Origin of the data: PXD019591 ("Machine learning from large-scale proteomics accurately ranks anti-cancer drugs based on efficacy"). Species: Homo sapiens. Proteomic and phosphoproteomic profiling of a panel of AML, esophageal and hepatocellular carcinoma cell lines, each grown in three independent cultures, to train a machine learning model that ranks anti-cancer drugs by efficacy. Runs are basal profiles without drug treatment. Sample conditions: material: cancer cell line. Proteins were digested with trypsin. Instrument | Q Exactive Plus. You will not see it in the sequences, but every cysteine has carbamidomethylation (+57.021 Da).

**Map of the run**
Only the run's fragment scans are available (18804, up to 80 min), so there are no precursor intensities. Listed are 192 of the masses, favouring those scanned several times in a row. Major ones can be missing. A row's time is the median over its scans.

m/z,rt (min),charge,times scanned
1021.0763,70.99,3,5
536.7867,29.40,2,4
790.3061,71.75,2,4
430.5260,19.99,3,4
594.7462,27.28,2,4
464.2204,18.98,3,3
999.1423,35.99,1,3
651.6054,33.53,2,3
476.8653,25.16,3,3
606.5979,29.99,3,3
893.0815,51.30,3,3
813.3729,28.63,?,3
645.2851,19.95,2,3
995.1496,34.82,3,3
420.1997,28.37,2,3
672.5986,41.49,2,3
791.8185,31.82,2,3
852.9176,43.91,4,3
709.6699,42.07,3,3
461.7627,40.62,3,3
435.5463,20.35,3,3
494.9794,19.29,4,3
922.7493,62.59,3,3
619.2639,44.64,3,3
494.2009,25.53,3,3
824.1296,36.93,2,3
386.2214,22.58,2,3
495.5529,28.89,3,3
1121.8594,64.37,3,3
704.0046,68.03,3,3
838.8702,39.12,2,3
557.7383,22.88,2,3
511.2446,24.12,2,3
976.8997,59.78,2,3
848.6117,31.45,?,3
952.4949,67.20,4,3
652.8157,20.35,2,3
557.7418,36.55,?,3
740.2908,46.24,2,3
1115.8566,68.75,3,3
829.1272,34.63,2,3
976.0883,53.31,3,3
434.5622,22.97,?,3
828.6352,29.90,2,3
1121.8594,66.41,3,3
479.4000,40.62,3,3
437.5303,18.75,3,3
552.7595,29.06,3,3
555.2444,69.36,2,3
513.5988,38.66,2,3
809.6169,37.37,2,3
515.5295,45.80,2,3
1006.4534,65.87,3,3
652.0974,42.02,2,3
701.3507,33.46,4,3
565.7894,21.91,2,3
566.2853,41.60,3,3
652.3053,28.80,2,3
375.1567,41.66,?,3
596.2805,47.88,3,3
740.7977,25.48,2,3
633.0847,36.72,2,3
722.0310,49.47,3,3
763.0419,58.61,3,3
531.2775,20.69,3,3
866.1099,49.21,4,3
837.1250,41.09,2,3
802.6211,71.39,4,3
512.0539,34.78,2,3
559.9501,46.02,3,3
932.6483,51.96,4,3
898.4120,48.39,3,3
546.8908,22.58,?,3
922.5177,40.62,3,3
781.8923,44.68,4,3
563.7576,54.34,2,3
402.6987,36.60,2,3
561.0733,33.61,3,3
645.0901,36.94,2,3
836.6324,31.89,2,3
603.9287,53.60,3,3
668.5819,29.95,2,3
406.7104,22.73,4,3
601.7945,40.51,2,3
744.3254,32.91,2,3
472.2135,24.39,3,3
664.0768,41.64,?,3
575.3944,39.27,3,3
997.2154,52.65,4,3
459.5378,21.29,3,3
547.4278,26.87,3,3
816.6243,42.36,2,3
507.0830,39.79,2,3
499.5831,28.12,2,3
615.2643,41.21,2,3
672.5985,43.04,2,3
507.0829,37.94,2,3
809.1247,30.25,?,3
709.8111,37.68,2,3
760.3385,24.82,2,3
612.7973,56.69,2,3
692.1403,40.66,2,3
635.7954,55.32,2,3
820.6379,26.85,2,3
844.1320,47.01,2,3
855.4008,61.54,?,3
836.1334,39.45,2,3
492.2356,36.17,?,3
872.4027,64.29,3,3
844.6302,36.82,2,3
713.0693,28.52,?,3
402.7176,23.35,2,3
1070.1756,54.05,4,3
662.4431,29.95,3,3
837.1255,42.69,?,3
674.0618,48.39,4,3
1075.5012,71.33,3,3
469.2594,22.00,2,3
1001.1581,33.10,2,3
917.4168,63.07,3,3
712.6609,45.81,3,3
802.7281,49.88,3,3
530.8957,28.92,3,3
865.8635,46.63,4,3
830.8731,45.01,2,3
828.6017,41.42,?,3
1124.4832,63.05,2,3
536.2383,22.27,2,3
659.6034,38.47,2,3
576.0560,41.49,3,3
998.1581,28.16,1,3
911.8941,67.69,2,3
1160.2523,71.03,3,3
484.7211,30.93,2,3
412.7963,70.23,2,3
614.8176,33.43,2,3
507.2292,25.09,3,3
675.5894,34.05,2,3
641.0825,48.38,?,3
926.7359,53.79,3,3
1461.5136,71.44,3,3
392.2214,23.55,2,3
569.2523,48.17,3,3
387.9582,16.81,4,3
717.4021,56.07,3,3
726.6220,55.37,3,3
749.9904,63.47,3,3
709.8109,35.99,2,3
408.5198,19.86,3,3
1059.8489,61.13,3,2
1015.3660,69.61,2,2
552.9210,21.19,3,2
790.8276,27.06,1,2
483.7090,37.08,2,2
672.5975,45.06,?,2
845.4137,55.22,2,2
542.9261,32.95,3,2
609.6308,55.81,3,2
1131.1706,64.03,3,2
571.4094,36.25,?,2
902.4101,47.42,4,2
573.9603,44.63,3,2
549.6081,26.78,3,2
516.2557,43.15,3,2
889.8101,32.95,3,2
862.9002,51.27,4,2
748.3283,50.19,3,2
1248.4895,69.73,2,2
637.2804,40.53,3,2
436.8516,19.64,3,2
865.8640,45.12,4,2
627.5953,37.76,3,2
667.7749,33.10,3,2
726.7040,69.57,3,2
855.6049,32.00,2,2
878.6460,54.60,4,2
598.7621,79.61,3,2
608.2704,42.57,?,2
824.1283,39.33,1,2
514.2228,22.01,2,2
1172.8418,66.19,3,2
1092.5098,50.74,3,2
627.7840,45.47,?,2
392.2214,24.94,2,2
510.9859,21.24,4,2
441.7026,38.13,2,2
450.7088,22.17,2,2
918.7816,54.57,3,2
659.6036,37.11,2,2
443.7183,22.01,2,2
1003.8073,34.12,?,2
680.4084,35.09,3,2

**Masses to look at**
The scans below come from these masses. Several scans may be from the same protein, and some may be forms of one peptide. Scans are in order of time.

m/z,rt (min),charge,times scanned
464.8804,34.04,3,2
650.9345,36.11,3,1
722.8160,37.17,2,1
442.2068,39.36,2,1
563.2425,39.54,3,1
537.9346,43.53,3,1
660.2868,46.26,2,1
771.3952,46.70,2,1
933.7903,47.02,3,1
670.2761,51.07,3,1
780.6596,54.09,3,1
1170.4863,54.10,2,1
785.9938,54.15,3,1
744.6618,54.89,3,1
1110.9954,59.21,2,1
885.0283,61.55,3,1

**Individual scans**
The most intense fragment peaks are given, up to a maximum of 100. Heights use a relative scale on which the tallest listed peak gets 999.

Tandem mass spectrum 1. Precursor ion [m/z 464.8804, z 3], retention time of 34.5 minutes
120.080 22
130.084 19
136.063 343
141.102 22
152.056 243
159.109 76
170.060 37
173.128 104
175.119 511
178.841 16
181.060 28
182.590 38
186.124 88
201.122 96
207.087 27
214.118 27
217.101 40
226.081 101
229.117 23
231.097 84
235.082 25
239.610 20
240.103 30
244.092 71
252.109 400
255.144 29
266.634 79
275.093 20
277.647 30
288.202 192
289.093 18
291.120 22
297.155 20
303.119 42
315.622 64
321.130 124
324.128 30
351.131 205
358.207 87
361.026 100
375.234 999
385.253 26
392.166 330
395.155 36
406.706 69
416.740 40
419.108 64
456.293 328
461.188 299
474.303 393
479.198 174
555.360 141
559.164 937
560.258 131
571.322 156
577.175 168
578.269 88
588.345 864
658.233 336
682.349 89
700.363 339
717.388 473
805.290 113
Peak annotations: 175.119 is y1 +R; 288.202 is y2 +L; 375.234 is y3 +S; 474.303 is y4 +V; 588.345 is y5 +N; 717.388 is y6 +E; 252.109 is b2 +HN; 419.108 is b3 +S[Phospho]; 577.175 is b5 +AS; 289.093 is b5++; 805.290 is b7 +VE; 358.207 is y3-NH3; 456.293 is y4-H2O; 571.322 is y5-NH3; 700.363 is y6-NH3; 235.082 is b2-NH3; 321.130 is b3-H3PO4; 392.166 is b4-H3PO4; 479.198 is b5-H3PO4; 559.164 is b5-H2O; 240.103 is b5-H3PO4++; 578.269 is b6-H3PO4; 658.233 is b6-H2O; 173.128 is int(SL-CO); 186.124 is int(NV-CO); 201.122 is int(SL); 214.118 is int(NV); 226.081 is int(EN-H2O); 229.117 is int(VE); 244.092 is int(EN)
ID: HNS[Phospho]ASVENVSLR
Match confidence: almost certain

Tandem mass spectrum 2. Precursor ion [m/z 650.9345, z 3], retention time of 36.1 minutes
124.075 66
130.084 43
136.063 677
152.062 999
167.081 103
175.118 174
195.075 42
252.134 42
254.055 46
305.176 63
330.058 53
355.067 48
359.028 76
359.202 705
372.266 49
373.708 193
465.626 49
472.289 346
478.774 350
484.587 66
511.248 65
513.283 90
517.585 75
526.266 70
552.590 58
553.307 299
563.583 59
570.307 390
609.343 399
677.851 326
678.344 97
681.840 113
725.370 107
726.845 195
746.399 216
Peak annotations: none made
ID: unidentified

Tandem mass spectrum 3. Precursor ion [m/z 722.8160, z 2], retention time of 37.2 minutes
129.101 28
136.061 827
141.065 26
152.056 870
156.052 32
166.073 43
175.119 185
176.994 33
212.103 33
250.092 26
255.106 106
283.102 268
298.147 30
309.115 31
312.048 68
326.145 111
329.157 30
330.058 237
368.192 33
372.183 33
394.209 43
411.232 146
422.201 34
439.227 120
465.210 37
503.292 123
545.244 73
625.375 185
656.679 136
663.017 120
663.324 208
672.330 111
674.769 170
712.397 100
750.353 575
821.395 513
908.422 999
Peak annotations: 175.119 is y1 +R; 503.292 is y5; 663.324 is y6 +C; 750.353 is y7 +S; 821.395 is y8 +A; 908.422 is y9 +S; 212.103 is b3-H3PO4; 326.145 is b4-H3PO4; 439.227 is b5-H3PO4
ID: AT[Phospho]GNLSASCGSALR
Match confidence: almost certain

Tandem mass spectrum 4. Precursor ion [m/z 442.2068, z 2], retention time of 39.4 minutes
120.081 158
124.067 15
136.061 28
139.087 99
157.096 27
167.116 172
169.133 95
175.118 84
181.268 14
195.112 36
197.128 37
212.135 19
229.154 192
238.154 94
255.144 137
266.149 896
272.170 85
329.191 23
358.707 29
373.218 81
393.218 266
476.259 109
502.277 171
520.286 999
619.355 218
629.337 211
Peak annotations: 175.118 is y1 +R; 272.170 is y2 +P; 373.218 is y3 +T; 520.286 is y4 +F; 619.355 is y5 +V; 358.707 is y6++ +P; 255.144 is y2-NH3; 502.277 is y4-H2O; 266.149 is b3-H3PO4; 393.218 is precursor-H3PO4++; 169.133 is int(PV-CO); 197.128 is int(PV); 120.081 is imm(F)
ID: S[Phospho]PVFTPR
Match confidence: almost certain

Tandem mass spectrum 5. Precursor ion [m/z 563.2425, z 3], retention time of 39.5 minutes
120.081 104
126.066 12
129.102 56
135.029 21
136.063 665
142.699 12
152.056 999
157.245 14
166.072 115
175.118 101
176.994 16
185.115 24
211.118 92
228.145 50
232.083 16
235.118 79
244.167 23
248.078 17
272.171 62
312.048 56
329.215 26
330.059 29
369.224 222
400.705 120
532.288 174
Peak annotations: 175.118 is y1 +R; 272.171 is y2 +P; 369.224 is y3 +P; 185.115 is y3++; 532.288 is y4 +Y; 228.145 is b2 +AR; 211.118 is b2-NH3; 120.081 is imm(F)
ID: ARPATDS[Phospho]FDDYPPR
Match confidence: more likely than not
Other possibilities: ARPAT[Phospho]DSFDDYPPR (less likely)
Positional isomers that this scan does not fully resolve.

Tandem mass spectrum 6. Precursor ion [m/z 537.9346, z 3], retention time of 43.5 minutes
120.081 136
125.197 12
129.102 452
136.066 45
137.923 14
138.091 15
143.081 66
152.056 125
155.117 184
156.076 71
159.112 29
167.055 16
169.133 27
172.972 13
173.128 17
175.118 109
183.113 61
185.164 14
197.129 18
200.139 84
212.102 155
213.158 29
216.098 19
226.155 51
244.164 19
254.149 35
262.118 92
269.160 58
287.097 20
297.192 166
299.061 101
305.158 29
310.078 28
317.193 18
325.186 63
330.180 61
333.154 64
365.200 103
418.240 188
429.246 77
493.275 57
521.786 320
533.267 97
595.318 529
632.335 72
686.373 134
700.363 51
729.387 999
Peak annotations: 175.118 is y1 +R; 317.193 is y3 +AA; 418.240 is y4 +T; 533.267 is y5 +D; 632.335 is y6 +V; 729.387 is y7 +P; 365.200 is y7++; 429.246 is y8++ +K; 493.275 is y10++ +GA; 521.786 is y11++ +G; 595.318 is y12++ +F; 143.081 is b2 +AA; 310.078 is b3 +S[Phospho]; 686.373 is y14-H3PO4++; 212.102 is b3-H3PO4; 325.186 is b4-H3PO4; 169.133 is int(PV-CO); 197.129 is int(PV); 200.139 is int(AK); 226.155 is int(KP); 262.118 is int(FGG); 297.192 is int(AKP); 333.154 is int(FGGA); 120.081 is imm(F)
ID: AAS[Phospho]IFGGAKPVDTAAR
Match confidence: almost certain

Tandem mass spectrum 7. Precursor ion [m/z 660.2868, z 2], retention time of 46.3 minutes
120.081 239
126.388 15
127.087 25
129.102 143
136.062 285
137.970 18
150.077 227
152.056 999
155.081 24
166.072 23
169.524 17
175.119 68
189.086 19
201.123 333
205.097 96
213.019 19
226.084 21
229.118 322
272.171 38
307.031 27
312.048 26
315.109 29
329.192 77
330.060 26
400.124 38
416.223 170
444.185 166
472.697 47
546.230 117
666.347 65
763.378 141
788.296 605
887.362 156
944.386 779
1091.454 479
Peak annotations: 175.119 is y1 +R; 272.171 is y2 +P; 329.192 is y3 +G; 416.223 is y4 +S; 788.296 is y6 +Y[Phospho]E; 887.362 is y7 +V; 444.185 is y7++; 944.386 is y8 +G; 472.697 is y8++; 1091.454 is y9 +F; 546.230 is y9++; 229.118 is b2 +VE; 201.123 is a2; 127.087 is int(GP-CO); 155.081 is int(GP); 205.097 is int(FG); 400.124 is int(GVY[Phospho]); 120.081 is imm(F)
ID: VEFGVY[Phospho]ESGPR
Match confidence: almost certain

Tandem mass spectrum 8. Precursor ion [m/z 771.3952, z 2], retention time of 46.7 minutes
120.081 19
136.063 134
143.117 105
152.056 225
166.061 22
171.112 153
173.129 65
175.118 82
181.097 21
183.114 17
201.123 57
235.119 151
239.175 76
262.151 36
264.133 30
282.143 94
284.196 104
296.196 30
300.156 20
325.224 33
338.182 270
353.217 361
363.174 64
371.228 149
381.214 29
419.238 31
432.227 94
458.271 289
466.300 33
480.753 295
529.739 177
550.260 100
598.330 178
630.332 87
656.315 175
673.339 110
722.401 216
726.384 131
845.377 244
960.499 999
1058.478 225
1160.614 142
Peak annotations: 175.118 is y1 +R; 262.151 is y2 +S; 458.271 is y4 +PV; 1058.478 is y9; 529.739 is y9++; 171.112 is b2 +GI; 284.196 is b3 +L; 371.228 is b4 +S; 598.330 is y6-H3PO4; 726.384 is y7-H3PO4; 432.227 is y8-H3PO4++; 960.499 is y9-H3PO4; 480.753 is y9-H3PO4++; 1160.614 is y11-H3PO4; 353.217 is b4-H2O; 466.300 is b5-H2O; 143.117 is a2; 722.401 is precursor-H3PO4++; 173.129 is int(LS-CO); 183.114 is int(LS-H2O); 201.123 is int(LS); 235.119 is int(PH); 363.174 is int(PHQ)
ID: GILSLPHQAS[Phospho]PVSR
Match confidence: almost certain

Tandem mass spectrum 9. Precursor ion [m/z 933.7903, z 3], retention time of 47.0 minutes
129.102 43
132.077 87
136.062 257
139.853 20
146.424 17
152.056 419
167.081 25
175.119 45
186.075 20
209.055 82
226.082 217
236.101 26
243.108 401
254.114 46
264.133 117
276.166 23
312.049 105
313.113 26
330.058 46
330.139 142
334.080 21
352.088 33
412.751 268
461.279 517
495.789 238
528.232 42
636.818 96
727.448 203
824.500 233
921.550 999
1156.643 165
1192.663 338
Peak annotations: 175.119 is y1 +R; 276.166 is y2 +T; 727.448 is y6; 824.500 is y7 +P; 412.751 is y7++; 921.550 is y8 +P; 461.279 is y8++; 1192.663 is y11 +PSS; 243.108 is b2 +NQ; 330.139 is b3 +S; 528.232 is b5 +PT; 495.789 is y9-H2O++; 226.082 is b2-NH3; 313.113 is b3-NH3
ID: NQSPTEAEKPASSS[Phospho]LPSSPPPQLLTR
Match confidence: about even
Other possibilities: NQSPTEAEKPASS[Phospho]SLPSSPPPQLLTR (less likely); NQSPTEAEKPAS[Phospho]SSLPSSPPPQLLTR (less likely); NQSPTEAEKPASSSLPSS[Phospho]PPPQLLTR (less likely)
Positional isomers that this scan does not fully resolve.

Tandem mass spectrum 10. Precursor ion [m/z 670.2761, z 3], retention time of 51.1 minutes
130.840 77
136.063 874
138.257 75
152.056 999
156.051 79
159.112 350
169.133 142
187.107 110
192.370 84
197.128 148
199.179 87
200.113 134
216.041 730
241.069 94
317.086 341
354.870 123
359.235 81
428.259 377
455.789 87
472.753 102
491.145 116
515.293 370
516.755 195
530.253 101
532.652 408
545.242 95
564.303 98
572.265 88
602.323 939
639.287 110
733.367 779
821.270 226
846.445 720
Peak annotations: 428.259 is y4; 515.293 is y5 +S; 602.323 is y6 +S; 733.367 is y7 +M; 846.445 is y8 +L; 821.270 is b8; 216.041 is imm(Y(ph))
ID: TCGGDSDQY[Phospho]VLMSSPVGR
Match confidence: highly likely

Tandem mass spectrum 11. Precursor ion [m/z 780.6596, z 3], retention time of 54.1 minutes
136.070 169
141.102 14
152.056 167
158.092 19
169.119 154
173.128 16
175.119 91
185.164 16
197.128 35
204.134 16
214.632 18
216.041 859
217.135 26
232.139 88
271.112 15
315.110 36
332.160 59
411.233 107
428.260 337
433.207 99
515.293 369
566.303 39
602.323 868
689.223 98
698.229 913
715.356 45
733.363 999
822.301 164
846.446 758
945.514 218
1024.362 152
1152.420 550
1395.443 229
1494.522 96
Relative to scan 10, the neutral mass is about 331.15 Da heavier. Shared peaks include that scan's y4, y5, y6, y7 and y8. Moved by the same mass: scan 10's b8 to 1152.420 (b11 here).
Peak annotations: 175.119 is y1 +R; 232.139 is y2 +G; 428.260 is y4 +PV; 214.632 is y4++; 515.293 is y5 +S; 602.323 is y6 +S; 733.363 is y7 +M; 846.446 is y8 +L; 945.514 is y9 +V; 332.160 is b3 +APY; 433.207 is b4 +T; 822.301 is b8; 1024.362 is b10 +SD; 1152.420 is b11 +Q; 1395.443 is b12 +Y[Phospho]; 1494.522 is b13 +V; 158.092 is y1-NH3; 411.233 is y4-NH3; 715.356 is y7-H2O; 141.102 is a2; 197.128 is int(PV); 216.041 is imm(Y(ph))
ID: APYTCGGDSDQY[Phospho]VLMSSPVGR
Match confidence: almost certain

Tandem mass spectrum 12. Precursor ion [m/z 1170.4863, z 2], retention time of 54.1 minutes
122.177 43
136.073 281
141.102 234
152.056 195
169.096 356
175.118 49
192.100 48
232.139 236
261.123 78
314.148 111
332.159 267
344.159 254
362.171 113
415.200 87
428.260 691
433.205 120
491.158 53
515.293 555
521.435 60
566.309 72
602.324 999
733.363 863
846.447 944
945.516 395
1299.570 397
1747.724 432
The same neutral mass as scan 11, in a different charge state and at about the same time. A modification may sit on another residue here, which would move the fragments between the two sites. Recurring here: that scan's y1, y2, y4, y5, y6, y7, y8 and y9.
Peak annotations: 175.118 is y1 +R; 232.139 is y2 +G; 428.260 is y4 +PV; 515.293 is y5 +S; 602.324 is y6 +S; 733.363 is y7 +M; 846.447 is y8 +L; 945.516 is y9 +V; 1747.724 is y16; 169.096 is b2 +AP; 332.159 is b3 +Y; 433.205 is b4 +T; 314.148 is b3-H2O; 415.200 is b4-H2O; 141.102 is a2; 261.123 is int(PY); 344.159 is int(PYT-H2O); 362.171 is int(PYT); 136.073 is imm(Y)
ID: APYTCGGDS[Phospho]DQYVLMSSPVGR
Match confidence: about even
Other possibilities: APYTCGGDSDQY[Phospho]VLMSSPVGR (less likely)
Positional isomers that this scan does not fully resolve.

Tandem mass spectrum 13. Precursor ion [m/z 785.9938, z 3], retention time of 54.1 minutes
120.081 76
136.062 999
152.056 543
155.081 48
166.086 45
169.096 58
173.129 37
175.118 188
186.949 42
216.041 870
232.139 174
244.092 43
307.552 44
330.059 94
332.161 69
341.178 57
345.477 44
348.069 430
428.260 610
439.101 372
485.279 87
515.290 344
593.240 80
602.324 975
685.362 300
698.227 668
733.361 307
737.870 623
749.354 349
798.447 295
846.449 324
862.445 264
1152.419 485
Against scan 11, this peptide measures about 16.00 Da heavier. Shared peaks include scan 11's b3, b11, y1, y2, y4, y5 and y6. Shifted by that mass: that scan's y7 to 749.354, y8 to 862.445.
Peak annotations: 175.118 is y1 +R; 232.139 is y2 +G; 428.260 is y4 +PV; 515.290 is y5 +S; 602.324 is y6 +S; 749.354 is y7 +M[Oxidation]; 862.445 is y8 +L; 169.096 is b2 +AP; 332.161 is b3 +Y; 593.240 is b5 +TC; 1152.419 is b11; 685.362 is y7-CH4SO; 798.447 is y8-CH4SO; 341.178 is int(SPVG); 216.041 is imm(Y(ph))
ID: APYTCGGDSDQY[Phospho]VLM[Oxidation]SSPVGR
Match confidence: highly likely

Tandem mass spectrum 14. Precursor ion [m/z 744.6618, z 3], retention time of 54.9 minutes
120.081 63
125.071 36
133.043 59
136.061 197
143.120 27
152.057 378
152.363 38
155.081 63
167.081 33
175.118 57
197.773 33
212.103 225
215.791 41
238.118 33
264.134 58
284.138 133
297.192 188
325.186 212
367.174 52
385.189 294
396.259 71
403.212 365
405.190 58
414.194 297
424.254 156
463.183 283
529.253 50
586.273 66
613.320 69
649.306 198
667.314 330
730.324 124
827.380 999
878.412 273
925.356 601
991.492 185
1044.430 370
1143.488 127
Peak annotations: 175.118 is y1 +R; 403.212 is y3 +PM; 925.356 is y9; 463.183 is y9++; 284.138 is b2 +PW; 385.189 is b3 +T; 667.314 is b6 +PGQ; 878.412 is b9 +PGG; 991.492 is b10 +L; 529.253 is y5-H3PO4; 586.273 is y6-H3PO4; 730.324 is y8-H3PO4; 827.380 is y9-H3PO4; 414.194 is y9-H3PO4++; 1044.430 is y11-H3PO4; 1143.488 is y12-H3PO4; 367.174 is b3-H2O; 649.306 is b6-H2O; 155.081 is int(PG); 212.103 is int(PGG); 325.186 is int(PGGL); 424.254 is int(PGGLV); 133.043 is imm(C(cam))
ID: PWTPGQPGGLVGCPGSGGS[Phospho]PMR
Match confidence: almost certain

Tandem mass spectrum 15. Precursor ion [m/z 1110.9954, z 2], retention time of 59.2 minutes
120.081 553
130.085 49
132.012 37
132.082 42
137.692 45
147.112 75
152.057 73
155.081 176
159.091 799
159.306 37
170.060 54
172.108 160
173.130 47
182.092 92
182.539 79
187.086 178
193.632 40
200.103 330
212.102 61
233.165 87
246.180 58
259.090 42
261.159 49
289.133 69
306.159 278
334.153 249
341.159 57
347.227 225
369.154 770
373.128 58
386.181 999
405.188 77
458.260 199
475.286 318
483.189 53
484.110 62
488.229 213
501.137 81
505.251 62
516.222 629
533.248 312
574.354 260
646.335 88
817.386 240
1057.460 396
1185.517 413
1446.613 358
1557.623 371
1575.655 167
Peak annotations: 147.112 is y1 +K; 246.180 is y2 +V; 347.227 is y3 +T; 475.286 is y4 +Q; 574.354 is y5 +V; 817.386 is y6 +Y[Phospho]; 1446.613 is y11; 1575.655 is y12 +E; 200.103 is b2 +QA; 386.181 is b3 +W; 533.248 is b4 +F; 646.335 is b5 +I; 130.085 is y1-NH3; 458.260 is y4-NH3; 1057.460 is y8-NH3; 1185.517 is y9-H2O; 182.092 is b2-H2O; 369.154 is b3-NH3; 516.222 is b4-NH3; 172.108 is a2; 505.251 is a4; 233.165 is int(FI-CO); 259.090 is int(EE); 261.159 is int(FI); 306.159 is int(WF-CO); 334.153 is int(WF); 501.137 is int(QEY[Phospho]); 120.081 is imm(F); 159.091 is imm(W)
ID: QAWFIENEEQEY[Phospho]VQTVK
Match confidence: almost certain

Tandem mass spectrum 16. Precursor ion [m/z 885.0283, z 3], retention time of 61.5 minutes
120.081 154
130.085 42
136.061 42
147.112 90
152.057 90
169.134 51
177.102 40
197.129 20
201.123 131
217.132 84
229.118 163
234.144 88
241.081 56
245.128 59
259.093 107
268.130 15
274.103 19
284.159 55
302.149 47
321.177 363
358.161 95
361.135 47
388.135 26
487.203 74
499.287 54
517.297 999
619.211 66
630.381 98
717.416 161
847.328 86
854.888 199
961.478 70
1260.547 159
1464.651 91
Peak annotations: 147.112 is y1 +K; 234.144 is y2 +S; 321.177 is y3 +S; 517.297 is y5 +PV; 630.381 is y6 +L; 717.416 is y7 +S; 961.478 is y9 +DE; 229.118 is b2 +VE; 358.161 is b3 +E; 487.203 is b4 +E; 847.328 is b8; 130.085 is y1-NH3; 499.287 is y5-H2O; 1260.547 is y12-H3PO4; 1464.651 is y14-H3PO4; 854.888 is y16-H3PO4++; 201.123 is a2; 169.134 is int(PV-CO); 197.129 is int(PV); 217.132 is int(PF-CO); 241.081 is int(EE-H2O); 245.128 is int(PF); 259.093 is int(EE); 274.103 is int(TGD); 284.159 is int(PVS); 302.149 is int(PFG); 361.135 is int(STGD); 388.135 is int(EEE); 120.081 is imm(F)
ID: VEEESTGDPFGFDS[Phospho]DDESLPVSSK
Match confidence: almost certain

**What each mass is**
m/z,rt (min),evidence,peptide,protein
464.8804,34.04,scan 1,HNS[Phospho]ASVENVSLR,IRS2
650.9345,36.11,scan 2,not assigned,-
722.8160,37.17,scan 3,AT[Phospho]GNLSASCGSALR,RUFY1
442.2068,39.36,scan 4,S[Phospho]PVFTPR,VAV2
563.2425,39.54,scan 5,ARPATDS[Phospho]FDDYPPR (site uncertain),EIF4B
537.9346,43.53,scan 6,AAS[Phospho]IFGGAKPVDTAAR,EIF4B
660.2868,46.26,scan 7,VEFGVY[Phospho]ESGPR,PIK3AP1
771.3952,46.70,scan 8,GILSLPHQAS[Phospho]PVSR,PIAS1
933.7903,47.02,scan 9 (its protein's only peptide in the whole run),NQSPTEAEKPASSS[Phospho]LPSSPPPQLLTR (site uncertain),NUP88 (rests on one peptide)
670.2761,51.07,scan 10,TCGGDSDQY[Phospho]VLMSSPVGR,IRS2
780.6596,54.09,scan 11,APYTCGGDSDQY[Phospho]VLMSSPVGR,IRS2
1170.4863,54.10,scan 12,APYTCGGDS[Phospho]DQYVLMSSPVGR (site uncertain),IRS2
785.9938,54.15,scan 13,APYTCGGDSDQY[Phospho]VLM[Oxidation]SSPVGR,IRS2
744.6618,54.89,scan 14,PWTPGQPGGLVGCPGSGGS[Phospho]PMR,IRS2
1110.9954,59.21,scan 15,QAWFIENEEQEY[Phospho]VQTVK,ANXA1
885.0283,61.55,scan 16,VEEESTGDPFGFDS[Phospho]DDESLPVSSK,WAPL

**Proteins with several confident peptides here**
- Scans 1, 10, 11, 12, 13 and 14: 4 peptides of Insulin receptor substrate 2 (IRS2, Q9Y4H2). These scans cover residues 812-832, 1172-1183 and 1219-1240 of its 1338 residues.
- Scans 5 and 6: 2 peptides of Eukaryotic translation initiation factor 4B (EIF4B, P23588). These scans cover residues 201-214 and 357-372 of its 611 residues.